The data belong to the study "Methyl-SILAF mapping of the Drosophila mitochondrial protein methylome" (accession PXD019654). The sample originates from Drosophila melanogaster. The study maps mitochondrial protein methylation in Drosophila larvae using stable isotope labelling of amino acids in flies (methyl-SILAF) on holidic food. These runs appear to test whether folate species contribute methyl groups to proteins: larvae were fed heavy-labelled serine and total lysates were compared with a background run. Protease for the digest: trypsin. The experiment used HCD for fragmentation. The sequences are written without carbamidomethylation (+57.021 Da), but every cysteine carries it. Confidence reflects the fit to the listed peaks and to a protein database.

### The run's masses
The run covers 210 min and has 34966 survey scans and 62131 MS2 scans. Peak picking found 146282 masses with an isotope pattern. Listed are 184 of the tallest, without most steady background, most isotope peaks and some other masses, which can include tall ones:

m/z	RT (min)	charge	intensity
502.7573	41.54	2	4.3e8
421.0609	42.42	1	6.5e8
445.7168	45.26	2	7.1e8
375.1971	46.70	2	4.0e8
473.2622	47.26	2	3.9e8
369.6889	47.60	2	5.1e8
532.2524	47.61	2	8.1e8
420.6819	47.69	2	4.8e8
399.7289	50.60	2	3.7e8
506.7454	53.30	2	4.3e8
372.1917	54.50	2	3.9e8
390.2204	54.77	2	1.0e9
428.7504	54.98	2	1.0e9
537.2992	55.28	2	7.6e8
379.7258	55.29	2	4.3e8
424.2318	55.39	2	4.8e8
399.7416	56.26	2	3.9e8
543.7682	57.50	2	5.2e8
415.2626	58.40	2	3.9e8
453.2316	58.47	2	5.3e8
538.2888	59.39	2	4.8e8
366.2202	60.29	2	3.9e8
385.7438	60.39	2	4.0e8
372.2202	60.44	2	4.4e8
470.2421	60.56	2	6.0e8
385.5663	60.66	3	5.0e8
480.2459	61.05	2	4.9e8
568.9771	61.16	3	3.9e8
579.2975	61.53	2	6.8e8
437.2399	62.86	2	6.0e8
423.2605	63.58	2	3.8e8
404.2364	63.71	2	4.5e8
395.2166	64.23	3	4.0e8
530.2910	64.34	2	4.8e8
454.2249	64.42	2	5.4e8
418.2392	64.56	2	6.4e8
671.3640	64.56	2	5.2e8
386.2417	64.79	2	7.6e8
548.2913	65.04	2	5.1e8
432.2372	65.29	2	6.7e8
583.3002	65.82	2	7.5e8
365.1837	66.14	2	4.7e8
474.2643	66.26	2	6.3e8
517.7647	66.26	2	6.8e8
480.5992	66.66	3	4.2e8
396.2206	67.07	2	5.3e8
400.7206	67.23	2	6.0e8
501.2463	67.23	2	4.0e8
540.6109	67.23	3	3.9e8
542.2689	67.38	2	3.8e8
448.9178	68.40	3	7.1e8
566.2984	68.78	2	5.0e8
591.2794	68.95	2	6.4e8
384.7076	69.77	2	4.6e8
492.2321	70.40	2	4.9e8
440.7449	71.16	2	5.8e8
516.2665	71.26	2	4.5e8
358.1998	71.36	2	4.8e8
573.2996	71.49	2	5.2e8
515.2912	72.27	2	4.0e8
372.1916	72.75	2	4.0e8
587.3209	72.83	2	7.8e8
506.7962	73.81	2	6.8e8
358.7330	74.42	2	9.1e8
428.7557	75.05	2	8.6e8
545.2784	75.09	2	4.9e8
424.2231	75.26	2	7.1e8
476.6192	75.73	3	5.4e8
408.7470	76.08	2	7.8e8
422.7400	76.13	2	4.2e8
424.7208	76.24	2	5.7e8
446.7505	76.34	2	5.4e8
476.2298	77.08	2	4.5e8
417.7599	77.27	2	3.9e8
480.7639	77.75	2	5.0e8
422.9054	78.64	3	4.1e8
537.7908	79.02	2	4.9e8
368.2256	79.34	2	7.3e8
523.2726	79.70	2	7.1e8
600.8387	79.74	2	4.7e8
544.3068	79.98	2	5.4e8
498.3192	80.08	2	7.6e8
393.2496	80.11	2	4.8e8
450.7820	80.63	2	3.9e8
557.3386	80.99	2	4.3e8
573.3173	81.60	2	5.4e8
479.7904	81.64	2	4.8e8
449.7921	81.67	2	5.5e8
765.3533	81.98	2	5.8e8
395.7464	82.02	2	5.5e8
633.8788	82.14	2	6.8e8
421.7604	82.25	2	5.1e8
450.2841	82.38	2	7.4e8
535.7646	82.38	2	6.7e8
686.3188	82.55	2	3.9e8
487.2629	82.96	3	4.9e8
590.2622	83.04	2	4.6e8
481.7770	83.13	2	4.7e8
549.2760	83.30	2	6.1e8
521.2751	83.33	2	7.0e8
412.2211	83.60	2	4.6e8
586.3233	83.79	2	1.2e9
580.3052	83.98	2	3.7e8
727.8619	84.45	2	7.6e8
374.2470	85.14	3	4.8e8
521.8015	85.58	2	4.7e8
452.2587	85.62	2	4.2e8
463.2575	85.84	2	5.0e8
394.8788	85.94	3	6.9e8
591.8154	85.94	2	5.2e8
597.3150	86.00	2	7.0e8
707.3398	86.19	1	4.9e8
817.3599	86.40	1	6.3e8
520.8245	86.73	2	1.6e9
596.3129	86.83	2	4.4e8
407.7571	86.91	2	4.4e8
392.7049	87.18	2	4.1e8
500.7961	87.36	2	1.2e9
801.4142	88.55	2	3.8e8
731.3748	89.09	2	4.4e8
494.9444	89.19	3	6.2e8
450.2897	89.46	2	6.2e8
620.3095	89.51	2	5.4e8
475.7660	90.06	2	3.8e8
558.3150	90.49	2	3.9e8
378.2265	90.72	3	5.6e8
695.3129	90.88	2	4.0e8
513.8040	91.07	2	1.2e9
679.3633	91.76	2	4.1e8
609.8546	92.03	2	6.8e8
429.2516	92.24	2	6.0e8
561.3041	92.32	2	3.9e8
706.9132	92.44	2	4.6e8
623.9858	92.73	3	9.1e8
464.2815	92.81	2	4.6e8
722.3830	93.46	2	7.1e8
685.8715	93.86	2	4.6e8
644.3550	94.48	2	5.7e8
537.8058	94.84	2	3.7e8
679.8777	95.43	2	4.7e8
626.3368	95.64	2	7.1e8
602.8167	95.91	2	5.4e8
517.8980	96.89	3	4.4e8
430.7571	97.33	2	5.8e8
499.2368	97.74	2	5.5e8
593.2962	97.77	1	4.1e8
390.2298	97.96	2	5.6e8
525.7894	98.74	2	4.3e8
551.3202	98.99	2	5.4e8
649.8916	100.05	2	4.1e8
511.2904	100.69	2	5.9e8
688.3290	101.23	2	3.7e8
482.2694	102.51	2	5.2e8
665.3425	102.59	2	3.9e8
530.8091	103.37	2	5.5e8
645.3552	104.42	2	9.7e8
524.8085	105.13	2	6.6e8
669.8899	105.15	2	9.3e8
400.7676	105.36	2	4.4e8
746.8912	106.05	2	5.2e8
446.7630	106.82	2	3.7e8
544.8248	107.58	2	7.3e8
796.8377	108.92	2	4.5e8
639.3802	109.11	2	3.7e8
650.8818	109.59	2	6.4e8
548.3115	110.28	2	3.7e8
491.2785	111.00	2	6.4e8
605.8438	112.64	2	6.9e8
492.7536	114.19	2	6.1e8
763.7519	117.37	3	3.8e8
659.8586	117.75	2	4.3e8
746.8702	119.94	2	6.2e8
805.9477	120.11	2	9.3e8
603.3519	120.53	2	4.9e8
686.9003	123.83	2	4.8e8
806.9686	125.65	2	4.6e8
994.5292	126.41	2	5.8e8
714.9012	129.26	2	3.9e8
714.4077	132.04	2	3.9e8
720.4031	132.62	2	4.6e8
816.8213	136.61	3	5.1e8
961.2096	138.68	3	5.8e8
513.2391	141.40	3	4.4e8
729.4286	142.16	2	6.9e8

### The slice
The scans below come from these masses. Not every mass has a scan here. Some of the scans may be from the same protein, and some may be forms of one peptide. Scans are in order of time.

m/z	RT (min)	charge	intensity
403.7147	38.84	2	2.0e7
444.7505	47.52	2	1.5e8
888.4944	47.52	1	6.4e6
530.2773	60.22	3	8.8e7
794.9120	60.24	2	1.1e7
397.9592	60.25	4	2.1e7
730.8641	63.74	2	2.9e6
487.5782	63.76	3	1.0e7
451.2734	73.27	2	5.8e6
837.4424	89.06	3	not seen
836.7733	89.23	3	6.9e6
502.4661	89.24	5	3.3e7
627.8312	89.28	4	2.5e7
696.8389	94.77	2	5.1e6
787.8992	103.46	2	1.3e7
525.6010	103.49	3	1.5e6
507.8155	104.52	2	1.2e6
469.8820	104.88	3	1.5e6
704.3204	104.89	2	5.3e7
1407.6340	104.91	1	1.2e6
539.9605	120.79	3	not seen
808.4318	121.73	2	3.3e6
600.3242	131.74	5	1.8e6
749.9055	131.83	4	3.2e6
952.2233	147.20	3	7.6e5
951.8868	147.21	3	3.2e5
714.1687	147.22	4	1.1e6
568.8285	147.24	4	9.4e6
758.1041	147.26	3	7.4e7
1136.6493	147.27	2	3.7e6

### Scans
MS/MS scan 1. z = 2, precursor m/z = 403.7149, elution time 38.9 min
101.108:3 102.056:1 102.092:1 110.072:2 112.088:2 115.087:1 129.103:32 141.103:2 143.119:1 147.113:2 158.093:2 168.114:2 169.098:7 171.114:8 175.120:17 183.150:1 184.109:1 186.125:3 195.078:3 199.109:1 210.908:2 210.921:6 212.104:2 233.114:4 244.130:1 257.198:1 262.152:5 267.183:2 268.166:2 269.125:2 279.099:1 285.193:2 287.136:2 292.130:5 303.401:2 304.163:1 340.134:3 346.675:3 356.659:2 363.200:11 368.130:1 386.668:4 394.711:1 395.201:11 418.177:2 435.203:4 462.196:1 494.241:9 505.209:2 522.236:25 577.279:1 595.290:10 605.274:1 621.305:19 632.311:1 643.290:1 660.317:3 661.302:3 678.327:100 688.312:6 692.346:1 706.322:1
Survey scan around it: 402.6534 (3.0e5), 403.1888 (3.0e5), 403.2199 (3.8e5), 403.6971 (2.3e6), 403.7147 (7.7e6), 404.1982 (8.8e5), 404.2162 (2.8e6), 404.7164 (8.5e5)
Labelled peaks: 175.120 -> y1 | 304.163 -> y2 | 435.203 -> y3 | 522.236 -> y4 | 621.305 -> y5 | 678.327 -> y6 | 186.125 -> b2 | 285.193 -> b3 | 632.311 -> b6 | 158.093 -> y1-NH3 | 287.136 -> y2-NH3 | 418.177 -> y3-NH3 | 505.209 -> y4-NH3 | 660.317 -> y6-H2O | 661.302 -> y6-NH3 | 168.114 -> b2-H2O | 169.098 -> b2-NH3 | 267.183 -> b3-H2O | 268.166 -> b3-NH3 | 101.108 -> a1 | 257.198 -> a3 | 394.711 -> prec-H2O++ | 395.201 -> prec-NH3++ | 244.130 -> internal-GVS | 102.056 -> E immonium | 112.088 -> R-NH3 immonium
Proposed sequence: KGVSMER, 0.99
From: Delta(3,5)-Delta(2,4)-dienoyl-CoA isomerase, mitochondrial (Dmel\CG9577, Q9W5W8)

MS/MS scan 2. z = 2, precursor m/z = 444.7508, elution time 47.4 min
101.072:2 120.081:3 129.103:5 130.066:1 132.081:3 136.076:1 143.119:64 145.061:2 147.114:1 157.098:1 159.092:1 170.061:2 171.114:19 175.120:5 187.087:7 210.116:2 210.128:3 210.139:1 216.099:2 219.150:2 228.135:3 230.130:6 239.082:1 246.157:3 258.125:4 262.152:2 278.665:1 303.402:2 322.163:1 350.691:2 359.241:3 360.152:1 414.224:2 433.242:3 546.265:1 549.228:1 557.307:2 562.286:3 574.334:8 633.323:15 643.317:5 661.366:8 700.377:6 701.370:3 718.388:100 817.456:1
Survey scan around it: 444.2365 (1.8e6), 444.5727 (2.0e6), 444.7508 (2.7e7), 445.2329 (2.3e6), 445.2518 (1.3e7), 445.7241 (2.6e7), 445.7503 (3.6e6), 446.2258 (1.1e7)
Labelled peaks: 175.120 -> y1 | 246.157 -> y2 | 359.241 -> y3 | 574.334 -> y5 | 661.366 -> y6 | 718.388 -> y7 | 817.456 -> y8 | 171.114 -> b2 | 228.135 -> b3 | 557.307 -> y5-NH3 | 278.665 -> y5-H2O++ | 700.377 -> y7-H2O | 350.691 -> y7-H2O++ | 143.119 -> a2 | 129.103 -> internal-VG-CO | 145.061 -> internal-GS | 157.098 -> internal-VG | 216.099 -> internal-SQ | 360.152 -> internal-GSQS | 101.072 -> Q immonium
Proposed sequence: AVGSQSLAR, 0.99
From: Delta(3,5)-Delta(2,4)-dienoyl-CoA isomerase, mitochondrial (Dmel\CG9577, Q9W5W8)

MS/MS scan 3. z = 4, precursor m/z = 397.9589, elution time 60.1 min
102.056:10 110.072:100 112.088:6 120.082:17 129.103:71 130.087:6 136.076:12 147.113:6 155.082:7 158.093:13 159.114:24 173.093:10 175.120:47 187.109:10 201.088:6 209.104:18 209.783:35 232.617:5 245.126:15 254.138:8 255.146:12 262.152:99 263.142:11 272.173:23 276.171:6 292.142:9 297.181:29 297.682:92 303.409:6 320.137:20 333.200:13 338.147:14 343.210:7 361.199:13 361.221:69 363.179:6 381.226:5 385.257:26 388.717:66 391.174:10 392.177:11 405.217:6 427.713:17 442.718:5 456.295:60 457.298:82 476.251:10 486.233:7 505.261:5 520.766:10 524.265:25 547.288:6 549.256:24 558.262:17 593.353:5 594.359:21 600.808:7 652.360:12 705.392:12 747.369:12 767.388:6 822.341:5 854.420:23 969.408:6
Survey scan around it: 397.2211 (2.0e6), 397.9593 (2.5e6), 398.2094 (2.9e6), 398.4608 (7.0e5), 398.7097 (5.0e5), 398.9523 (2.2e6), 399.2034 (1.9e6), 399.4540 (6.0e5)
Labelled peaks: 175.120 -> y1 | 262.152 -> y2 | 361.221 -> y3 | 705.392 -> y7 | 276.171 -> b2 | 405.217 -> b3 | 476.251 -> b4 | 547.288 -> b5 | 747.369 -> b7 | 442.718 -> b8++ | 486.233 -> b9++ | 558.262 -> b11++ | 158.093 -> y1-NH3 | 245.126 -> y2-NH3 | 343.210 -> y3-H2O | 456.295 -> y4-H2O | 549.256 -> b11-H2O++ | 320.137 -> internal-EAH-H2O | 338.147 -> internal-EAH | 102.056 -> E immonium | 110.072 -> H immonium | 112.088 -> R-NH3 immonium | 120.082 -> F immonium
Proposed sequence: KFEAAEAHSSGLVSR, 0.99
From: Delta(3,5)-Delta(2,4)-dienoyl-CoA isomerase, mitochondrial (Dmel\CG9577, Q9W5W8)
Probable co-eluting peptide: HKDTASVSDKYWR (4+), giving 361.199 -> y2 | 524.265 -> y3 | 652.360 -> y4 | 767.388 -> y5 | 854.420 -> y6

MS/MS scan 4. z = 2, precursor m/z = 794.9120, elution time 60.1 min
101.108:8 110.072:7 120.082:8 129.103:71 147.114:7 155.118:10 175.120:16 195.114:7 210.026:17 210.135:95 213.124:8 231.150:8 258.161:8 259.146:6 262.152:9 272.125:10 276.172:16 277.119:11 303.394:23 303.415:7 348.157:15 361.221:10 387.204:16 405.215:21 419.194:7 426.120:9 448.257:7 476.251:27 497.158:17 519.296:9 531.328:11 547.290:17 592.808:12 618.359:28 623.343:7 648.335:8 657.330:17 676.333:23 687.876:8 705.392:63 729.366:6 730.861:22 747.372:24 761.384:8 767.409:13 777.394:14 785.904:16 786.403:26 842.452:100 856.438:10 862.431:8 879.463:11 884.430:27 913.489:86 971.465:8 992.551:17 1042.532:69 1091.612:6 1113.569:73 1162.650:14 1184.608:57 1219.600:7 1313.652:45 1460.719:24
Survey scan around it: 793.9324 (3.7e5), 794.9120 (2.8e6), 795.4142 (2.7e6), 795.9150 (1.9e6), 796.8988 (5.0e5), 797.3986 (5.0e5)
The same neutral mass as scan 3, in a different charge state and at about the same time. Recurring here: that scan's b3, b4, b5, b7, y1, y2, y3 and y7.
Labelled peaks: 175.120 -> y1 | 262.152 -> y2 | 361.221 -> y3 | 531.328 -> y5 | 618.359 -> y6 | 705.392 -> y7 | 842.452 -> y8 | 913.489 -> y9 | 1042.532 -> y10 | 1113.569 -> y11 | 1184.608 -> y12 | 592.808 -> y12++ | 1313.652 -> y13 | 657.330 -> y13++ | 1460.719 -> y14 | 730.861 -> y14++ | 276.172 -> b2 | 405.215 -> b3 | 476.251 -> b4 | 547.290 -> b5 | 676.333 -> b6 | 747.372 -> b7 | 884.430 -> b8 | 971.465 -> b9 | 258.161 -> b2-H2O | 259.146 -> b2-NH3 | 387.204 -> b3-H2O | 729.366 -> b7-H2O | 101.108 -> a1 | 448.257 -> a4 | 519.296 -> a5 | 648.335 -> a6 | 856.438 -> a8 | 785.904 -> prec-H2O++ | 786.403 -> prec-NH3++ | 272.125 -> internal-EAA | 277.119 -> internal-FE | 348.157 -> internal-FEA | 419.194 -> internal-FEAA | 110.072 -> H immonium | 120.082 -> F immonium
Proposed sequence: KFEAAEAHSSGLVSR, 0.99
From: Delta(3,5)-Delta(2,4)-dienoyl-CoA isomerase, mitochondrial (Dmel\CG9577, Q9W5W8)

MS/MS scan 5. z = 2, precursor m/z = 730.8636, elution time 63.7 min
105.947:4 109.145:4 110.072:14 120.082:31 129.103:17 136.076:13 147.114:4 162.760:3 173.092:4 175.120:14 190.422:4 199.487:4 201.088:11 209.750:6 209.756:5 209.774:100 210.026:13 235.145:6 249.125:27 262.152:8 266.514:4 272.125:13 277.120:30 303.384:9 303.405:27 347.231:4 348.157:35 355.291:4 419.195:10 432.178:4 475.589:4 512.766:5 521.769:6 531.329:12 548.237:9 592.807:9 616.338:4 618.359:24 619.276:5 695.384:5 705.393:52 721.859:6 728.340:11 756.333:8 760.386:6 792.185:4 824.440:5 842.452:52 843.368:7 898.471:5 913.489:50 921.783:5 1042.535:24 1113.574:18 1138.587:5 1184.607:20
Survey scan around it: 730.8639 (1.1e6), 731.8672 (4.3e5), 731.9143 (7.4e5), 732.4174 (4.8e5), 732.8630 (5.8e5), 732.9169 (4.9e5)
Relative to scan 3, this peptide measures about 128.09 Da lighter. Recurring here: that scan's y1, y2 and y7. Moved by the same mass: scan 3's b3 to 277.120 (b2 here), b4 to 348.157 (b3 here), b5 to 419.195 (b4 here), b7 to 619.276 (b6 here).
Labelled peaks: 175.120 -> y1 | 262.152 -> y2 | 531.329 -> y5 | 618.359 -> y6 | 705.393 -> y7 | 842.452 -> y8 | 913.489 -> y9 | 1042.535 -> y10 | 521.769 -> y10++ | 1113.574 -> y11 | 1184.607 -> y12 | 592.807 -> y12++ | 277.120 -> b2 | 348.157 -> b3 | 419.195 -> b4 | 548.237 -> b5 | 619.276 -> b6 | 756.333 -> b7 | 843.368 -> b8 | 824.440 -> y8-H2O | 512.766 -> y10-H2O++ | 249.125 -> a2 | 728.340 -> a7 | 721.859 -> prec-H2O++ | 173.092 -> internal-EA-CO | 201.088 -> internal-EA | 272.125 -> internal-EAA | 110.072 -> H immonium | 120.082 -> F immonium
Proposed sequence: FEAAEAHSSGLVSR, 0.99
From: Delta(3,5)-Delta(2,4)-dienoyl-CoA isomerase, mitochondrial (Dmel\CG9577, Q9W5W8)

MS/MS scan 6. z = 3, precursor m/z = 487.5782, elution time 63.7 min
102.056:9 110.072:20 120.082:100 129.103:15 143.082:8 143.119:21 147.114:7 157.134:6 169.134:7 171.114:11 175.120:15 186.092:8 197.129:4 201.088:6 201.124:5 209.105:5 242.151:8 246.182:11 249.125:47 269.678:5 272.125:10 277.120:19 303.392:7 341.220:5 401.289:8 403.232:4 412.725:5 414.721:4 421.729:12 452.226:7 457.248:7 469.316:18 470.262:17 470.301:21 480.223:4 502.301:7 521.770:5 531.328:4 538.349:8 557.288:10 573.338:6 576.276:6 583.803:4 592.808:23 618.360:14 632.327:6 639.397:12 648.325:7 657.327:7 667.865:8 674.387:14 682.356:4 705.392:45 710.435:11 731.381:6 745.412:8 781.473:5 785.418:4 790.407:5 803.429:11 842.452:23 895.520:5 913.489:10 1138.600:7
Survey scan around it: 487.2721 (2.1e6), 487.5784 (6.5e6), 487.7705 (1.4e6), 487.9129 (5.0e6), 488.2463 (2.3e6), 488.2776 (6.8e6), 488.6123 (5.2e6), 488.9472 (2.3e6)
The same neutral mass as scan 5, at another charge and at about the same time. The peaks in common include scan 5's y1, y5, y6, y7, y8, y9, y10++ and y12++.
Labelled peaks: 175.120 -> y1 | 531.328 -> y5 | 618.360 -> y6 | 705.392 -> y7 | 842.452 -> y8 | 421.729 -> y8++ | 913.489 -> y9 | 457.248 -> y9++ | 521.770 -> y10++ | 557.288 -> y11++ | 592.808 -> y12++ | 657.327 -> y13++ | 277.120 -> b2 | 412.725 -> y8-H2O++ | 583.803 -> y12-H2O++ | 648.325 -> y13-H2O++ | 249.125 -> a2 | 143.082 -> internal-AA | 143.119 -> internal-GL-CO | 171.114 -> internal-GL | 201.088 -> internal-EA | 209.105 -> internal-AH | 272.125 -> internal-EAA | 102.056 -> E immonium | 110.072 -> H immonium | 120.082 -> F immonium
Proposed sequence: FEAAEAHSSGLVSR, 0.99
From: Delta(3,5)-Delta(2,4)-dienoyl-CoA isomerase, mitochondrial (Dmel\CG9577, Q9W5W8)

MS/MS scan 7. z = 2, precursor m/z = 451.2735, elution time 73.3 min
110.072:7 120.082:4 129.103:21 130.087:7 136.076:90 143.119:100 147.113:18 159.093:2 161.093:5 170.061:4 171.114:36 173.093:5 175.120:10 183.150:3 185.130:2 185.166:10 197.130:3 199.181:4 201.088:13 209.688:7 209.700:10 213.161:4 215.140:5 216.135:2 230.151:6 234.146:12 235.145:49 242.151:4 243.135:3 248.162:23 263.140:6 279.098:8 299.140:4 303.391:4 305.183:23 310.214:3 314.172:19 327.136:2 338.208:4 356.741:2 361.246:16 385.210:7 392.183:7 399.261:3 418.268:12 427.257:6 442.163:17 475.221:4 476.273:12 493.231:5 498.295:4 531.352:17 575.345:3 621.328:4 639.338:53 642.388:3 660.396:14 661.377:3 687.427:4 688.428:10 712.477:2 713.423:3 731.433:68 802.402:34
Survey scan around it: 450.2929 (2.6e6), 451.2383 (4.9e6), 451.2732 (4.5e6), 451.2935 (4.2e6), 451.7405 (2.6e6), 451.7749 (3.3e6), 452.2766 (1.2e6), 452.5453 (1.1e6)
Labelled peaks: 147.113 -> y1 | 234.146 -> y2 | 305.183 -> y3 | 418.268 -> y4 | 531.352 -> y5 | 660.396 -> y6 | 731.433 -> y7 | 171.114 -> b2 | 242.151 -> b3 | 129.103 -> y1-H2O | 130.087 -> y1-NH3 | 216.135 -> y2-H2O | 642.388 -> y6-H2O | 713.423 -> y7-H2O | 143.119 -> a2 | 314.172 -> internal-AEL | 427.257 -> internal-AELI
Proposed sequence: AVAELIASK, 0.99
From: Delta(3,5)-Delta(2,4)-dienoyl-CoA isomerase, mitochondrial (Dmel\CG9577, Q9W5W8)

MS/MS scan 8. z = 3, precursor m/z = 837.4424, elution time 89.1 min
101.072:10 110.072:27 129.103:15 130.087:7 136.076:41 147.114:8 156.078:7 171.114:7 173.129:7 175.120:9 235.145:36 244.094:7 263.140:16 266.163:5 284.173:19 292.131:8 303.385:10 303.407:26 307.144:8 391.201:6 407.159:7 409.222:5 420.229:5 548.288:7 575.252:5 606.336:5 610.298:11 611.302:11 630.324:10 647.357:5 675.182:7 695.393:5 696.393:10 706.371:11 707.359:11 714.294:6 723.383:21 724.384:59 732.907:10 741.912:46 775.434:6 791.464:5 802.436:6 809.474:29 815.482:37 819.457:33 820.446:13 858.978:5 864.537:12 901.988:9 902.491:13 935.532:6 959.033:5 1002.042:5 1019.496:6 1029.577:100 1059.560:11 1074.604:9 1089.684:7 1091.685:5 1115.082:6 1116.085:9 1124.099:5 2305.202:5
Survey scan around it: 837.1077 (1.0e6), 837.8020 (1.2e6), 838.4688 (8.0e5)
Labelled peaks: 147.114 -> y1 | 284.173 -> y2 | 864.537 -> y8 | 1089.684 -> y10 | 901.988 -> y16++ | 1002.042 -> y18++ | 1059.560 -> y19++ | 263.140 -> b2 | 391.201 -> b3 | 129.103 -> y1-H2O | 130.087 -> y1-NH3 | 266.163 -> y2-H2O | 1115.082 -> y20-NH3++ | 575.252 -> b5-H2O | 235.145 -> a2 | 407.159 -> internal-YQD | 409.222 -> internal-TAVH | 101.072 -> Q immonium | 110.072 -> H immonium | 136.076 -> Y immonium | 902.491 -> y16++ 13C
Proposed sequence: VYQDSISSLEHCPKPVITAVHK at M+2, 0.90
From: Delta(3,5)-Delta(2,4)-dienoyl-CoA isomerase, mitochondrial (Dmel\CG9577, Q9W5W8)

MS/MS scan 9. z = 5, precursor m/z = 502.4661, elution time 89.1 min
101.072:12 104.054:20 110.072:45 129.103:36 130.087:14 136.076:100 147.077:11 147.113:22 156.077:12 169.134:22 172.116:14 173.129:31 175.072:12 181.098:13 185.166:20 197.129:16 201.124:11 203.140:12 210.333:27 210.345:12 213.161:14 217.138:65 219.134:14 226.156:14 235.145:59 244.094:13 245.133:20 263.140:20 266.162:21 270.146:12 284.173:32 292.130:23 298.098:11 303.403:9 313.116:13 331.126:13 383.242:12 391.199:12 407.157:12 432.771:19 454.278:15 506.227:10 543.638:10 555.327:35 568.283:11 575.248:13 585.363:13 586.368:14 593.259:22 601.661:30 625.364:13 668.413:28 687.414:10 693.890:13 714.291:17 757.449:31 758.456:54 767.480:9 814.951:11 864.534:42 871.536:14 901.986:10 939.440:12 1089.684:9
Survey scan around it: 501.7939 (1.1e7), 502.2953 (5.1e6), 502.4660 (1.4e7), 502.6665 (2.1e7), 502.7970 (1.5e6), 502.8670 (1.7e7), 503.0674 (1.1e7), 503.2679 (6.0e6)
Labelled peaks: 147.113 -> y1 | 284.173 -> y2 | 383.242 -> y3 | 454.278 -> y4 | 555.327 -> y5 | 668.413 -> y6 | 767.480 -> y7 | 864.534 -> y8 | 432.771 -> y8++ | 1089.684 -> y10 | 625.364 -> y11++ | 693.890 -> y12++ | 814.951 -> y14++ | 543.638 -> y14+++ | 901.986 -> y16++ | 601.661 -> y16+++ | 263.140 -> b2 | 391.199 -> b3 | 506.227 -> b4 | 593.259 -> b5 | 129.103 -> y1-H2O | 130.087 -> y1-NH3 | 266.162 -> y2-H2O | 575.248 -> b5-H2O | 235.145 -> a2 | 147.077 -> internal-SS-CO | 169.134 -> internal-PV-CO | 173.129 -> internal-SI-CO | 175.072 -> internal-SS | 185.166 -> internal-VI-CO | 197.129 -> internal-PV | 201.124 -> internal-SI | 213.161 -> internal-VI | 226.156 -> internal-PK | 244.094 -> internal-QD | 292.130 -> internal-YQ | 298.098 -> internal-HC | 313.116 -> internal-QDS-H2O | 331.126 -> internal-QDS | 407.157 -> internal-YQD | 101.072 -> Q immonium | 110.072 -> H immonium | 136.076 -> Y immonium
Proposed sequence: VYQDSISSLEHCPKPVITAVHK, 0.99
From: Delta(3,5)-Delta(2,4)-dienoyl-CoA isomerase, mitochondrial (Dmel\CG9577, Q9W5W8)

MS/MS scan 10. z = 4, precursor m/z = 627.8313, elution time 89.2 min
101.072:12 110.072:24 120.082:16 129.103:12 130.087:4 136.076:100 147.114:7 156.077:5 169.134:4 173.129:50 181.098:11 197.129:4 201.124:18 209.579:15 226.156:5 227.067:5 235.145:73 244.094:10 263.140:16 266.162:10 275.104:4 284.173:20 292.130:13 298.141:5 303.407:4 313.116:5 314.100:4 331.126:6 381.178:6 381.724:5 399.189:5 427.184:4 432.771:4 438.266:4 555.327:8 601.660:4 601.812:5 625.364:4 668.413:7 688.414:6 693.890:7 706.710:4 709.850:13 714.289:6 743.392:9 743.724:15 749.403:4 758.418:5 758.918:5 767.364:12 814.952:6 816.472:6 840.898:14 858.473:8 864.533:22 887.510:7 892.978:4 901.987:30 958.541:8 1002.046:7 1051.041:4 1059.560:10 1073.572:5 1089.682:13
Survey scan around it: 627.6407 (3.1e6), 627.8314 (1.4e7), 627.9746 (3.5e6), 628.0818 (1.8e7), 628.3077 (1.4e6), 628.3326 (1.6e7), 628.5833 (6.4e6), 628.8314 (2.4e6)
The same neutral mass as scan 9, at another charge and at about the same time. Recurring here: that scan's y8, y8++, y10, y11++, y12++, y14++, y16++ and y16+++.
Labelled peaks: 147.114 -> y1 | 284.173 -> y2 | 555.327 -> y5 | 668.413 -> y6 | 864.533 -> y8 | 432.771 -> y8++ | 1089.682 -> y10 | 625.364 -> y11++ | 693.890 -> y12++ | 758.418 -> y13++ | 814.952 -> y14++ | 858.473 -> y15++ | 901.987 -> y16++ | 601.660 -> y16+++ | 1002.046 -> y18++ | 1059.560 -> y19++ | 706.710 -> y19+++ | 263.140 -> b2 | 129.103 -> y1-H2O | 130.087 -> y1-NH3 | 266.162 -> y2-H2O | 892.978 -> y16-H2O++ | 1051.041 -> y19-NH3++ | 235.145 -> a2 | 169.134 -> internal-PV-CO | 197.129 -> internal-PV | 226.156 -> internal-PK | 244.094 -> internal-QD | 292.130 -> internal-YQ | 313.116 -> internal-QDS-H2O | 331.126 -> internal-QDS | 101.072 -> Q immonium | 110.072 -> H immonium | 136.076 -> Y immonium | 758.918 -> y13++ 13C
Proposed sequence: VYQDSISSLEHCPKPVITAVHK, 0.99
From: Delta(3,5)-Delta(2,4)-dienoyl-CoA isomerase, mitochondrial (Dmel\CG9577, Q9W5W8)
Probable co-eluting peptide: SLFDSEEDAAQANKLSR (3+), giving 201.124 -> b2 | 688.414 -> y6 | 816.472 -> y7 | 887.510 -> y8 | 958.541 -> y9 | 1073.572 -> y10

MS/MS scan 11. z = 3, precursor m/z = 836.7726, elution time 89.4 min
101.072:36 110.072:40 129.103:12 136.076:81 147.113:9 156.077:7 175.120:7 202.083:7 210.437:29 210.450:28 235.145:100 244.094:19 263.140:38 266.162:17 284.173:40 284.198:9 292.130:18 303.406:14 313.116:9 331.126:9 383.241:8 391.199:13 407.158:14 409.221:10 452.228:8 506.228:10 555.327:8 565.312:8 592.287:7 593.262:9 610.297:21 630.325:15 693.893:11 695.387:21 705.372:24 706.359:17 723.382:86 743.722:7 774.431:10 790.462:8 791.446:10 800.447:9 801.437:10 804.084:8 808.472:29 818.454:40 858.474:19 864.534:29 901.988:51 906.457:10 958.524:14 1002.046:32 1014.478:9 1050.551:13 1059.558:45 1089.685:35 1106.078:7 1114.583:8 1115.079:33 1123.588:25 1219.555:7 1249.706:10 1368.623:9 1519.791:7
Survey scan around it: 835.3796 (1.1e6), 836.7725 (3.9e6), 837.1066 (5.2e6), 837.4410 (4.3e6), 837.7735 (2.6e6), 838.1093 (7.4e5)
Same neutral mass as scan 10, at another charge and at about the same time. The peaks in common include that scan's y5, y8, y10, y12++, y15++, y16++, y18++ and y19++.
Labelled peaks: 147.113 -> y1 | 284.173 -> y2 | 383.241 -> y3 | 555.327 -> y5 | 864.534 -> y8 | 1089.685 -> y10 | 1249.706 -> y11 | 693.893 -> y12++ | 858.474 -> y15++ | 901.988 -> y16++ | 958.524 -> y17++ | 1002.046 -> y18++ | 1059.558 -> y19++ | 1123.588 -> y20++ | 263.140 -> b2 | 391.199 -> b3 | 506.228 -> b4 | 593.262 -> b5 | 129.103 -> y1-H2O | 266.162 -> y2-H2O | 1050.551 -> y19-H2O++ | 1114.583 -> y20-H2O++ | 1115.079 -> y20-NH3++ | 235.145 -> a2 | 244.094 -> internal-QD | 292.130 -> internal-YQ | 313.116 -> internal-QDS-H2O | 331.126 -> internal-QDS | 407.158 -> internal-YQD | 409.221 -> internal-TAVH | 101.072 -> Q immonium | 110.072 -> H immonium | 136.076 -> Y immonium
Proposed sequence: VYQDSISSLEHCPKPVITAVHK, 0.99
From: Delta(3,5)-Delta(2,4)-dienoyl-CoA isomerase, mitochondrial (Dmel\CG9577, Q9W5W8)

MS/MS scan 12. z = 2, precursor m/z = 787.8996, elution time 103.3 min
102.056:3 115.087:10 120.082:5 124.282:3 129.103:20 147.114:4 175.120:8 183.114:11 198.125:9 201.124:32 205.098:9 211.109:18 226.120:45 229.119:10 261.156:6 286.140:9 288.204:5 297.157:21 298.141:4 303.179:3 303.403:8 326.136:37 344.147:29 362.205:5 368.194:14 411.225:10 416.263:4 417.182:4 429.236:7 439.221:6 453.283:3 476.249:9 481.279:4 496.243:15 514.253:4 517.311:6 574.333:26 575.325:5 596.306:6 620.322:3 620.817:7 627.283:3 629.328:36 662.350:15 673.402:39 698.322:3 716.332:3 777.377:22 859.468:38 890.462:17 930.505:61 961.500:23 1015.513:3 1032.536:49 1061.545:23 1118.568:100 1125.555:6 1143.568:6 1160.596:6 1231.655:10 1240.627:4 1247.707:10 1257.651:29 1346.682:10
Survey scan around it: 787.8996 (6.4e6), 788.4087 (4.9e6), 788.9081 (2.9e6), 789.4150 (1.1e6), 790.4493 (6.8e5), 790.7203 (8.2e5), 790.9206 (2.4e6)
Labelled peaks: 175.120 -> y1 | 303.179 -> y2 | 416.263 -> y3 | 517.311 -> y4 | 574.333 -> y5 | 673.402 -> y6 | 859.468 -> y8 | 930.505 -> y9 | 1061.545 -> y10 | 1118.568 -> y11 | 1231.655 -> y12 | 1346.682 -> y13 | 229.119 -> b2 | 344.147 -> b3 | 514.253 -> b5 | 716.332 -> b7 | 211.109 -> b2-H2O | 326.136 -> b3-H2O | 439.221 -> b4-H2O | 496.243 -> b5-H2O | 627.283 -> b6-H2O | 698.322 -> b7-H2O | 102.056 -> a1 | 201.124 -> a2 | 286.140 -> internal-DIG | 417.182 -> internal-DIGM
Proposed sequence: EVDIGMAADVGTLQR, 0.99
From: Delta(3,5)-Delta(2,4)-dienoyl-CoA isomerase, mitochondrial (Dmel\CG9577, Q9W5W8)
Probable co-eluting peptide: FGIPQAAIDSVNTNK (2+), giving 147.114 -> y1 | 205.098 -> b2 | 261.156 -> y2 | 362.205 -> y3 | 476.249 -> y4 | 662.350 -> y6 | 777.377 -> y7 | 890.462 -> y8 | 961.500 -> y9 | 1032.536 -> y10 | 1160.596 -> y11 | 1257.651 -> y12

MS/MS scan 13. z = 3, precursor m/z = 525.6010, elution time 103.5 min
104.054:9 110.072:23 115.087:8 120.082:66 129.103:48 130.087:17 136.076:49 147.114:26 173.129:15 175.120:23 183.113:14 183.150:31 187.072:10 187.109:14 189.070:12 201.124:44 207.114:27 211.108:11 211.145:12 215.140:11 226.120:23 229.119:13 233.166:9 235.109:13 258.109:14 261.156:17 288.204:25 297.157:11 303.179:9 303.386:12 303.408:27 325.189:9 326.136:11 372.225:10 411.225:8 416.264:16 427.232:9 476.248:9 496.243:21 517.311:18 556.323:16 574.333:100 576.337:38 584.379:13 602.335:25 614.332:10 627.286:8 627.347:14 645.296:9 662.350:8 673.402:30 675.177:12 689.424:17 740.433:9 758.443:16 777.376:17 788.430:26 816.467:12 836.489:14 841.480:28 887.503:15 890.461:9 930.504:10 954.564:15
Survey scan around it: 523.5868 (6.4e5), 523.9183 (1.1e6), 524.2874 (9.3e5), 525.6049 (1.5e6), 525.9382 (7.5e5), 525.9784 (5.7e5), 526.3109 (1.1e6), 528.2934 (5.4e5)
The same neutral mass as scan 12, in a different charge state and at about the same time. The peaks in common include scan 12's b2, y1, y2, y3, y4, y5, y6 and y9.
Labelled peaks: 175.120 -> y1 | 303.179 -> y2 | 416.264 -> y3 | 517.311 -> y4 | 574.333 -> y5 | 673.402 -> y6 | 788.430 -> y7 | 930.504 -> y9 | 411.225 -> y12+++ | 229.119 -> b2 | 645.296 -> b6 | 556.323 -> y5-H2O | 211.108 -> b2-H2O | 326.136 -> b3-H2O | 496.243 -> b5-H2O | 627.286 -> b6-H2O | 201.124 -> a2 | 258.109 -> internal-AAD | 104.054 -> M immonium
Proposed sequence: EVDIGMAADVGTLQR, 0.99
From: Delta(3,5)-Delta(2,4)-dienoyl-CoA isomerase, mitochondrial (Dmel\CG9577, Q9W5W8)
Probable co-eluting peptide: SLKPGGSIFITTLNK (3+), giving 147.114 -> y1 | 261.156 -> y2 | 576.337 -> y5 | 627.347 -> b7 | 689.424 -> y6 | 740.433 -> b8 | 836.489 -> y7 | 887.503 -> b9

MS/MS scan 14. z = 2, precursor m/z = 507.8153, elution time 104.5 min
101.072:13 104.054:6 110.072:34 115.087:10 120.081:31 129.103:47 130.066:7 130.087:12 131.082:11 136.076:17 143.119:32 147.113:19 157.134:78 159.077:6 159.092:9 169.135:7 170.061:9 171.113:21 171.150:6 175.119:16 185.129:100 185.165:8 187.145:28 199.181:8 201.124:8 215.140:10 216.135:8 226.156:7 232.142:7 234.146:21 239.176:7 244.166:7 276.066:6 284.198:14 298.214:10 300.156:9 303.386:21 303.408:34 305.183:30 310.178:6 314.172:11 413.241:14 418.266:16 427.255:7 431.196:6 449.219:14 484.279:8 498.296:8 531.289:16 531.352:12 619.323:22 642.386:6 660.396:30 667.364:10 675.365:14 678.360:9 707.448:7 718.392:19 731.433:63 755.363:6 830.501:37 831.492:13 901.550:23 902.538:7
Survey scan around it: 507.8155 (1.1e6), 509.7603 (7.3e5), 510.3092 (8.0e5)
Against scan 7, the neutral mass is about 113.08 Da heavier. The peaks in common include scan 7's y1, y2, y3, y4, y5, y6 and y7. Moved by the same mass: scan 7's b2 to 284.198 (b3 here).
Labelled peaks: 147.113 -> y1 | 234.146 -> y2 | 305.183 -> y3 | 418.266 -> y4 | 531.352 -> y5 | 660.396 -> y6 | 731.433 -> y7 | 830.501 -> y8 | 185.129 -> b2 | 284.198 -> b3 | 484.279 -> b5 | 129.103 -> y1-H2O | 130.087 -> y1-NH3 | 216.135 -> y2-H2O | 642.386 -> y6-H2O | 157.134 -> a2 | 131.082 -> internal-AS-CO | 143.119 -> internal-AV-CO | 159.077 -> internal-AS | 171.113 -> internal-AV | 298.214 -> internal-LIA | 300.156 -> internal-VAE | 314.172 -> internal-AEL | 413.241 -> internal-VAEL | 427.255 -> internal-AELI
Proposed sequence: LAVAELIASK, 0.99
From: Delta(3,5)-Delta(2,4)-dienoyl-CoA isomerase, mitochondrial (Dmel\CG9577, Q9W5W8)

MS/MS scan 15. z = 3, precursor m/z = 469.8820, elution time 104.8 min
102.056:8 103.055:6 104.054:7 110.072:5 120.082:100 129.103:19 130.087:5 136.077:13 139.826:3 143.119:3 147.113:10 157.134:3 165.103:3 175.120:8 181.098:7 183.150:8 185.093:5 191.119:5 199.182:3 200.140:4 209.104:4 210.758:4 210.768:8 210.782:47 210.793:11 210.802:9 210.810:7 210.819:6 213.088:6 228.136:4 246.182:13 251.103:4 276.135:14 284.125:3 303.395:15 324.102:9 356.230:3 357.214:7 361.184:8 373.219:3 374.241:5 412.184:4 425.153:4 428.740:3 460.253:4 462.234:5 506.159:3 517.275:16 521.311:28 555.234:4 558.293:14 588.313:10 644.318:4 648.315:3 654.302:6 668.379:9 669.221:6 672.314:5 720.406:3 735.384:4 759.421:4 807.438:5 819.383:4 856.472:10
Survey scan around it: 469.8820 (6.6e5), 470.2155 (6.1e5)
Labelled peaks: 147.113 -> y1 | 246.182 -> y2 | 374.241 -> y3 | 521.311 -> y4 | 668.379 -> y5 | 324.102 -> b2 | 425.153 -> b3 | 669.221 -> b5 | 129.103 -> y1-H2O | 130.087 -> y1-NH3 | 356.230 -> y3-H2O | 357.214 -> y3-NH3 | 506.159 -> internal-CTED | 102.056 -> E immonium | 120.082 -> F immonium | 136.077 -> Y immonium
Proposed sequence: YCTEDAFFQVK, 0.99
From: Delta(3,5)-Delta(2,4)-dienoyl-CoA isomerase, mitochondrial (Dmel\CG9577, Q9W5W8)

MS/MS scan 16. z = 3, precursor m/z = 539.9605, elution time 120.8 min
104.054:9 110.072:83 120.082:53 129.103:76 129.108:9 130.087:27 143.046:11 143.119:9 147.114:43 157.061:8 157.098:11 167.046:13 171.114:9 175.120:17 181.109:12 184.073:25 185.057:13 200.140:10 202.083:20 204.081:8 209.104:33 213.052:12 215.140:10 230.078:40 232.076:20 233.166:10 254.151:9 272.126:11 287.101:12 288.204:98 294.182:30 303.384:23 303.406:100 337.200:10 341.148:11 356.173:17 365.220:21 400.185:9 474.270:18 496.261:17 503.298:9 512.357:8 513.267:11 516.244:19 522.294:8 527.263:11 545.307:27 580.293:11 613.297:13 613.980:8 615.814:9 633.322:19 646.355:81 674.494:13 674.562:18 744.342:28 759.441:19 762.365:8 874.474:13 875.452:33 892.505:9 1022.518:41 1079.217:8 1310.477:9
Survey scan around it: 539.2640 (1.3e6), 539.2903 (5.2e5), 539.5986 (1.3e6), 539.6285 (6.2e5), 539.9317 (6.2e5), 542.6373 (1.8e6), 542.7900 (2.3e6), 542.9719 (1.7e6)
Labelled peaks: 175.120 -> y1 | 288.204 -> y2 | 474.270 -> y4 | 545.307 -> y5 | 646.355 -> y6 | 759.441 -> y7 | 232.076 -> b2 | 744.342 -> b8 | 204.081 -> a2 | 272.126 -> internal-GVD
Proposed sequence: ACIGAGVDLITAADIR at M+2, 0.99
From: Delta(3,5)-Delta(2,4)-dienoyl-CoA isomerase, mitochondrial (Dmel\CG9577, Q9W5W8)

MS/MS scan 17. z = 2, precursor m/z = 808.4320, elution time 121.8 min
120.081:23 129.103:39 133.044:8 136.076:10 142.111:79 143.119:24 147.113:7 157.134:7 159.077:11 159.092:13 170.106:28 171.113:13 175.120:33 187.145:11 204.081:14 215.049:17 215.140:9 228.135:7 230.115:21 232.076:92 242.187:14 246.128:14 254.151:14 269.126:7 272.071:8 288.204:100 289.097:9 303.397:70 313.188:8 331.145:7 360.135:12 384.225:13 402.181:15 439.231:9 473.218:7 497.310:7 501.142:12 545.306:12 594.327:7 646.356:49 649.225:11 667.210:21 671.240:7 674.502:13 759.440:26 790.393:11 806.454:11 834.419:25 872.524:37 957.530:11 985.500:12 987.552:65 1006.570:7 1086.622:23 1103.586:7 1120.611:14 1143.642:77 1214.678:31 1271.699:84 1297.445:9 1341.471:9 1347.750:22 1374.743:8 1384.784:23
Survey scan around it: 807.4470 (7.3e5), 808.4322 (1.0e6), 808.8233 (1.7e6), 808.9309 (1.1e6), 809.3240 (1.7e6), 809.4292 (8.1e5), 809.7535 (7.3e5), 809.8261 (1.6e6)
Labelled peaks: 175.120 -> y1 | 288.204 -> y2 | 545.306 -> y5 | 646.356 -> y6 | 759.440 -> y7 | 872.524 -> y8 | 987.552 -> y9 | 1086.622 -> y10 | 1143.642 -> y11 | 1214.678 -> y12 | 1271.699 -> y13 | 1384.784 -> y14 | 232.076 -> b2 | 402.181 -> b4 | 473.218 -> b5 | 204.081 -> a2 | 143.119 -> internal-IG-CO | 171.113 -> internal-IG | 187.145 -> internal-IT-CO | 215.140 -> internal-IT | 228.135 -> internal-AGV | 331.145 -> internal-CIG | 133.044 -> C(cam) immonium
Proposed sequence: ACIGAGVDLITAADIR, 0.99
From: Delta(3,5)-Delta(2,4)-dienoyl-CoA isomerase, mitochondrial (Dmel\CG9577, Q9W5W8)

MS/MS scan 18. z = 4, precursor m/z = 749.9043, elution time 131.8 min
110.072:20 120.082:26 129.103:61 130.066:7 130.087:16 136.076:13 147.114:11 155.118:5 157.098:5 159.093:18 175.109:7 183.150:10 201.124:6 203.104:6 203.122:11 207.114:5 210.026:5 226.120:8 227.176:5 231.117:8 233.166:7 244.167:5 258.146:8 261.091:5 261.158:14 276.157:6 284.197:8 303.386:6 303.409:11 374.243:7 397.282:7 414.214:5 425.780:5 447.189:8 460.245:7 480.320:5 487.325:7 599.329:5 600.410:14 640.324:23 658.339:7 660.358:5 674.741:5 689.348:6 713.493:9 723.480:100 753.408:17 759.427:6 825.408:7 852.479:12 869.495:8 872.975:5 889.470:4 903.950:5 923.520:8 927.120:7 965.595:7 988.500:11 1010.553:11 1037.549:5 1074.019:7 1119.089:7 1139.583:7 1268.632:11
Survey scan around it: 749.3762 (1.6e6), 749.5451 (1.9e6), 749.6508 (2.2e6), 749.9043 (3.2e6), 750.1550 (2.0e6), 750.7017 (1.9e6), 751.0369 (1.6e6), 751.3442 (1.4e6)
Labelled peaks: 147.114 -> y1 | 261.158 -> y2 | 374.243 -> y3 | 487.325 -> y4 | 244.167 -> y4++ | 600.410 -> y5 | 713.493 -> y6 | 425.780 -> y7++ | 872.975 -> y15++ | 1037.549 -> y18++ | 1119.089 -> y19++ | 203.104 -> b2 | 460.245 -> b4 | 660.358 -> b6 | 759.427 -> b7 | 129.103 -> y1-H2O | 130.087 -> y1-NH3 | 157.098 -> b3-H2O++ | 175.109 -> a2 | 110.072 -> H immonium | 136.076 -> Y immonium
Proposed sequence: TTKESLVYSLEHTNQEGLDHILLLNK at M+1, 0.99
From: Delta(3,5)-Delta(2,4)-dienoyl-CoA isomerase, mitochondrial (Dmel\CG9577, Q9W5W8)

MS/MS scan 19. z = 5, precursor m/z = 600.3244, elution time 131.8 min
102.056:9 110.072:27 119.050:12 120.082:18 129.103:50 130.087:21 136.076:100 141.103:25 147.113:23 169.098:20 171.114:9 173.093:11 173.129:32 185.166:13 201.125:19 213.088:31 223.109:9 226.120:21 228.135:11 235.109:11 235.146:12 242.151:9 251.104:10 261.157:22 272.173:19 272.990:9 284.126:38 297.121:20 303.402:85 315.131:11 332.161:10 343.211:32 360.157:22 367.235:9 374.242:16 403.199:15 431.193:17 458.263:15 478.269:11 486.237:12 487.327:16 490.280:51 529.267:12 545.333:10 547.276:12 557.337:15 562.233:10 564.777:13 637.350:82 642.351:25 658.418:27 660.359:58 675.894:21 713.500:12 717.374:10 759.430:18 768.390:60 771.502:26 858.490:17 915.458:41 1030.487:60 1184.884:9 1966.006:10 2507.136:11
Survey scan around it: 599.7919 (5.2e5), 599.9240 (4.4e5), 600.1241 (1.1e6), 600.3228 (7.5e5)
Labelled peaks: 147.113 -> y1 | 261.157 -> y2 | 374.242 -> y3 | 487.327 -> y4 | 713.500 -> y6 | 547.276 -> b5 | 660.359 -> b6 | 759.430 -> b7 | 129.103 -> y1-H2O | 130.087 -> y1-NH3 | 529.267 -> b5-H2O | 642.351 -> b6-H2O | 297.121 -> internal-QEG-H2O | 315.131 -> internal-QEG | 458.263 -> internal-KESL | 102.056 -> E immonium | 110.072 -> H immonium | 136.076 -> Y immonium
Proposed sequence: TTKESLVYSLEHTNQEGLDHILLLNK at M+2, 0.85
From: Delta(3,5)-Delta(2,4)-dienoyl-CoA isomerase, mitochondrial (Dmel\CG9577, Q9W5W8)

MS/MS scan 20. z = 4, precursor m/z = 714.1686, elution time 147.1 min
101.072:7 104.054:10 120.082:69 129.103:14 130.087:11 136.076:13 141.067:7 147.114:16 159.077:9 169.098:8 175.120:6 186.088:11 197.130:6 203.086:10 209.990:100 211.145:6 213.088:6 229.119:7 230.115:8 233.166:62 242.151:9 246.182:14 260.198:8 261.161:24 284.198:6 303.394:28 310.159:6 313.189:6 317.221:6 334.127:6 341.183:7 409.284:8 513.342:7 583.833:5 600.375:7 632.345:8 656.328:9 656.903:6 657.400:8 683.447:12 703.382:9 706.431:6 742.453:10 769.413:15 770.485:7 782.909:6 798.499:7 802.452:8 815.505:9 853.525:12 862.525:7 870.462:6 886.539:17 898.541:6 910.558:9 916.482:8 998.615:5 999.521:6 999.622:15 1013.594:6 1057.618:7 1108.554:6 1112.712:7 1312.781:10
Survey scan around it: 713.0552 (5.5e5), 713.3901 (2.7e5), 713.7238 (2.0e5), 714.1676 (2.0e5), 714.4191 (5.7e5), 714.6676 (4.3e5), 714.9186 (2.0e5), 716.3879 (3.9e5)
Labelled peaks: 147.114 -> y1 | 246.182 -> y2 | 317.221 -> y3 | 513.342 -> y5 | 600.375 -> y6 | 815.505 -> y8 | 886.539 -> y9 | 999.622 -> y10 | 1112.712 -> y11 | 1312.781 -> y13 | 656.903 -> y13++ | 706.431 -> y14++ | 798.499 -> y16++ | 862.525 -> y18++ | 261.161 -> b2 | 916.482 -> b8 | 129.103 -> y1-H2O | 130.087 -> y1-NH3 | 853.525 -> y18-H2O++ | 233.166 -> a2 | 141.067 -> internal-TG-H2O | 159.077 -> internal-TG | 197.130 -> internal-PV | 213.088 -> internal-PD | 230.115 -> internal-TGA | 242.151 -> internal-GAL | 284.198 -> internal-LAV | 313.189 -> internal-KSP | 341.183 -> internal-PDK | 656.328 -> internal-PDKDSL | 120.082 -> F immonium | 657.400 -> y13++ 13C
Proposed sequence: LFPDKDSLLTGALAVAELIASKSPVAVK, 0.99
From: Delta(3,5)-Delta(2,4)-dienoyl-CoA isomerase, mitochondrial (Dmel\CG9577, Q9W5W8)

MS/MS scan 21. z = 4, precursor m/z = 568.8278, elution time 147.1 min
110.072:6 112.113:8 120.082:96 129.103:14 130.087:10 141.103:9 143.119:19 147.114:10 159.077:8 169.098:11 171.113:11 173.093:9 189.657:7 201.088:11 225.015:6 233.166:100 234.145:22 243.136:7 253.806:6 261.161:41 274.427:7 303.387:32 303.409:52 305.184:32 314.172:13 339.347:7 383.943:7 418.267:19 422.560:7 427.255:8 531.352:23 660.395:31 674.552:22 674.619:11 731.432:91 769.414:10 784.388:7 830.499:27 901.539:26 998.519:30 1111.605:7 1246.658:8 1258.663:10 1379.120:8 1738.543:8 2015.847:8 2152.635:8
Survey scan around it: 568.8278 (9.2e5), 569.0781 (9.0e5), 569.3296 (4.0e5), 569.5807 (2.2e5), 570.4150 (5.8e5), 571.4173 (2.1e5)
Against scan 20, this peptide measures about 581.36 Da lighter. Shared peaks include scan 20's b2 and y1. Shifted by that mass: that scan's y8 to 234.145 (y2 here), y9 to 305.184 (y3 here), y10 to 418.267 (y4 here), y11 to 531.352 (y5 here), y13 to 731.432 (y7 here).
Labelled peaks: 147.114 -> y1 | 234.145 -> y2 | 305.184 -> y3 | 418.267 -> y4 | 531.352 -> y5 | 660.395 -> y6 | 731.432 -> y7 | 830.499 -> y8 | 901.539 -> y9 | 261.161 -> b2 | 1258.663 -> b12 | 129.103 -> y1-H2O | 130.087 -> y1-NH3 | 233.166 -> a2 | 143.119 -> internal-AV-CO | 159.077 -> internal-TG | 171.113 -> internal-AV | 173.093 -> internal-AE-CO | 201.088 -> internal-AE | 243.136 -> internal-EL | 314.172 -> internal-AEL | 427.255 -> internal-AELI | 120.082 -> F immonium
Proposed sequence: LFPDKDSLLTGALAVAELIASK, 0.99
From: Delta(3,5)-Delta(2,4)-dienoyl-CoA isomerase, mitochondrial (Dmel\CG9577, Q9W5W8)

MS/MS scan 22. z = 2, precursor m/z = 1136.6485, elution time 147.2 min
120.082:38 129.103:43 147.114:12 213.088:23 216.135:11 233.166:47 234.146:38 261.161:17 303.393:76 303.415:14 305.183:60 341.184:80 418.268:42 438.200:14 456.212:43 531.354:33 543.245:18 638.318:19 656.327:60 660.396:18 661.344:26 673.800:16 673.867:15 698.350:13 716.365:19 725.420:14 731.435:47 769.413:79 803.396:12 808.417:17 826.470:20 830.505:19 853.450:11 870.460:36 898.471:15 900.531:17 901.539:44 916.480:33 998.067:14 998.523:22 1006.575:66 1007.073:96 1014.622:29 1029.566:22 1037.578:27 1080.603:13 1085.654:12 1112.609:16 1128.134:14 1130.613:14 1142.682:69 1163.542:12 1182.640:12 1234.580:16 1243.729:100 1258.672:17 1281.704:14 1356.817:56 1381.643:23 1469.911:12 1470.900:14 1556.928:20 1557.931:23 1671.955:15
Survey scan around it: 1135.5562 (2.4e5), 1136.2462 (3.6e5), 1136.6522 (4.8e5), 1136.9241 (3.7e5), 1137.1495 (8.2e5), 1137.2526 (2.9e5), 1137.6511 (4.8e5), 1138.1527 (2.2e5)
The same neutral mass as scan 21, in a different charge state and at about the same time. The peaks in common include that scan's y2, y3, y4, y5, y6, y7, y8 and y9.
Labelled peaks: 147.114 -> y1 | 234.146 -> y2 | 305.183 -> y3 | 418.268 -> y4 | 531.354 -> y5 | 660.396 -> y6 | 731.435 -> y7 | 830.505 -> y8 | 901.539 -> y9 | 1014.622 -> y10 | 1085.654 -> y11 | 1142.682 -> y12 | 1243.729 -> y13 | 1356.817 -> y14 | 1469.911 -> y15 | 1556.928 -> y16 | 1671.955 -> y17 | 900.531 -> y18++ | 1006.575 -> y20++ | 261.161 -> b2 | 716.365 -> b6 | 803.396 -> b7 | 916.480 -> b8 | 1029.566 -> b9 | 1130.613 -> b10 | 1258.672 -> b12 | 129.103 -> y1-H2O | 216.135 -> y2-H2O | 998.067 -> y20-NH3++ | 698.350 -> b6-H2O | 898.471 -> b8-H2O | 1112.609 -> b10-H2O | 233.166 -> a2 | 1128.134 -> prec-NH3++ | 213.088 -> internal-PD | 341.184 -> internal-PDK | 456.212 -> internal-PDKD | 543.245 -> internal-PDKDS | 656.327 -> internal-PDKDSL | 120.082 -> F immonium | 1007.073 -> y20++ 13C | 1557.931 -> y16 13C
Proposed sequence: LFPDKDSLLTGALAVAELIASK, 0.99
From: Delta(3,5)-Delta(2,4)-dienoyl-CoA isomerase, mitochondrial (Dmel\CG9577, Q9W5W8)

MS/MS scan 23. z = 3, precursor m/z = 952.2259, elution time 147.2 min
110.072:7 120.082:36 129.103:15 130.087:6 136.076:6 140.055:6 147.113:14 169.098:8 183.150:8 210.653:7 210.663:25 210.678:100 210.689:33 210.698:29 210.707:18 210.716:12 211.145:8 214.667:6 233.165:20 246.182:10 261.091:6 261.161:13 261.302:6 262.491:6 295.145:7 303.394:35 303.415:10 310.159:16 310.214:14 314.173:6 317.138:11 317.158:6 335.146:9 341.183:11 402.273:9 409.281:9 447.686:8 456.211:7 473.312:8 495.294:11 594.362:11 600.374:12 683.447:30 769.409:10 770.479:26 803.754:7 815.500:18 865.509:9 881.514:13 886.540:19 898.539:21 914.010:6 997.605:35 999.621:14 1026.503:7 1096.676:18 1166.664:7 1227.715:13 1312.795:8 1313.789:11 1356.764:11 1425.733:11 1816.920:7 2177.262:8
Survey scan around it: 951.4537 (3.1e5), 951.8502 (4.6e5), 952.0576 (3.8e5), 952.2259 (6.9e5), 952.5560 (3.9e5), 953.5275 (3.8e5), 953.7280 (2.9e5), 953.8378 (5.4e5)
Labelled peaks: 147.113 -> y1 | 246.182 -> y2 | 600.374 -> y6 | 815.500 -> y8 | 886.540 -> y9 | 999.621 -> y10 | 1312.795 -> y13 | 261.161 -> b2 | 129.103 -> y1-H2O | 130.087 -> y1-NH3 | 233.165 -> a2 | 120.082 -> F immonium | 1313.789 -> y13 13C
Proposed sequence: LFPDKDSLLTGALAVAELIASKSPVAVK at M+1, 0.90
From: Delta(3,5)-Delta(2,4)-dienoyl-CoA isomerase, mitochondrial (Dmel\CG9577, Q9W5W8)

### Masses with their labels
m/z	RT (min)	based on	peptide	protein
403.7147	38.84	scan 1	KGVSMER	Delta(3,5)-Delta(2,4)-dienoyl-CoA isomerase, mitochondrial (Q9W5W8)
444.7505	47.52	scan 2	AVGSQSLAR	Delta(3,5)-Delta(2,4)-dienoyl-CoA isomerase, mitochondrial (Q9W5W8)
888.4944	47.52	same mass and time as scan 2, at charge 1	AVGSQSLAR	Delta(3,5)-Delta(2,4)-dienoyl-CoA isomerase, mitochondrial (Q9W5W8)
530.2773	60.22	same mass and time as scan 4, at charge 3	KFEAAEAHSSGLVSR	Delta(3,5)-Delta(2,4)-dienoyl-CoA isomerase, mitochondrial (Q9W5W8)
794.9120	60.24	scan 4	KFEAAEAHSSGLVSR	Delta(3,5)-Delta(2,4)-dienoyl-CoA isomerase, mitochondrial (Q9W5W8)
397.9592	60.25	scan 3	KFEAAEAHSSGLVSR	Delta(3,5)-Delta(2,4)-dienoyl-CoA isomerase, mitochondrial (Q9W5W8)
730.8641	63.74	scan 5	FEAAEAHSSGLVSR	Delta(3,5)-Delta(2,4)-dienoyl-CoA isomerase, mitochondrial (Q9W5W8)
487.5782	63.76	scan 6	FEAAEAHSSGLVSR	Delta(3,5)-Delta(2,4)-dienoyl-CoA isomerase, mitochondrial (Q9W5W8)
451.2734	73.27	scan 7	AVAELIASK	Delta(3,5)-Delta(2,4)-dienoyl-CoA isomerase, mitochondrial (Q9W5W8)
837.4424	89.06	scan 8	VYQDSISSLEHCPKPVITAVHK at M+2	Delta(3,5)-Delta(2,4)-dienoyl-CoA isomerase, mitochondrial (Q9W5W8)
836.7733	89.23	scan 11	VYQDSISSLEHCPKPVITAVHK	Delta(3,5)-Delta(2,4)-dienoyl-CoA isomerase, mitochondrial (Q9W5W8)
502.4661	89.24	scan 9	VYQDSISSLEHCPKPVITAVHK	Delta(3,5)-Delta(2,4)-dienoyl-CoA isomerase, mitochondrial (Q9W5W8)
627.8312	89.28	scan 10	VYQDSISSLEHCPKPVITAVHK	Delta(3,5)-Delta(2,4)-dienoyl-CoA isomerase, mitochondrial (Q9W5W8)
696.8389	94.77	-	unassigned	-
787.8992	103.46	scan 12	EVDIGMAADVGTLQR	Delta(3,5)-Delta(2,4)-dienoyl-CoA isomerase, mitochondrial (Q9W5W8)
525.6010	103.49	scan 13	EVDIGMAADVGTLQR	Delta(3,5)-Delta(2,4)-dienoyl-CoA isomerase, mitochondrial (Q9W5W8)
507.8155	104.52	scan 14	LAVAELIASK	Delta(3,5)-Delta(2,4)-dienoyl-CoA isomerase, mitochondrial (Q9W5W8)
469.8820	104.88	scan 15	YCTEDAFFQVK	Delta(3,5)-Delta(2,4)-dienoyl-CoA isomerase, mitochondrial (Q9W5W8)
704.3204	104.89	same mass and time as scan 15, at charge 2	YCTEDAFFQVK	Delta(3,5)-Delta(2,4)-dienoyl-CoA isomerase, mitochondrial (Q9W5W8)
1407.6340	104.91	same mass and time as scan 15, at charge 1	YCTEDAFFQVK	Delta(3,5)-Delta(2,4)-dienoyl-CoA isomerase, mitochondrial (Q9W5W8)
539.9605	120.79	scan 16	ACIGAGVDLITAADIR at M+2	Delta(3,5)-Delta(2,4)-dienoyl-CoA isomerase, mitochondrial (Q9W5W8)
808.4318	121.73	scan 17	ACIGAGVDLITAADIR	Delta(3,5)-Delta(2,4)-dienoyl-CoA isomerase, mitochondrial (Q9W5W8)
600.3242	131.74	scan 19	TTKESLVYSLEHTNQEGLDHILLLNK at M+2	Delta(3,5)-Delta(2,4)-dienoyl-CoA isomerase, mitochondrial (Q9W5W8)
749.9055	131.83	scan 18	TTKESLVYSLEHTNQEGLDHILLLNK at M+1	Delta(3,5)-Delta(2,4)-dienoyl-CoA isomerase, mitochondrial (Q9W5W8)
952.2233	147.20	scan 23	LFPDKDSLLTGALAVAELIASKSPVAVK at M+1	Delta(3,5)-Delta(2,4)-dienoyl-CoA isomerase, mitochondrial (Q9W5W8)
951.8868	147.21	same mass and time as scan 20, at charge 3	LFPDKDSLLTGALAVAELIASKSPVAVK	Delta(3,5)-Delta(2,4)-dienoyl-CoA isomerase, mitochondrial (Q9W5W8)
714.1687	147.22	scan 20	LFPDKDSLLTGALAVAELIASKSPVAVK	Delta(3,5)-Delta(2,4)-dienoyl-CoA isomerase, mitochondrial (Q9W5W8)
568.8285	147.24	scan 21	LFPDKDSLLTGALAVAELIASK	Delta(3,5)-Delta(2,4)-dienoyl-CoA isomerase, mitochondrial (Q9W5W8)
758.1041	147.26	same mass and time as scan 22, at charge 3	LFPDKDSLLTGALAVAELIASK	Delta(3,5)-Delta(2,4)-dienoyl-CoA isomerase, mitochondrial (Q9W5W8)
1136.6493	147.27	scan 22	LFPDKDSLLTGALAVAELIASK	Delta(3,5)-Delta(2,4)-dienoyl-CoA isomerase, mitochondrial (Q9W5W8)

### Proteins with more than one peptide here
- Scans 1, 2, 3, 4, 5, 6, 7, 8, 9, 10, 11, 12, 13, 14, 15, 16, 17, 18, 19, 20, 21, 22 and 23: 13 peptides of Delta(3,5)-Delta(2,4)-dienoyl-CoA isomerase, mitochondrial (Dmel\CG9577, Q9W5W8). These scans cover residues 124-130, 134-197, 201-209 and 217-285 of its 312 residues.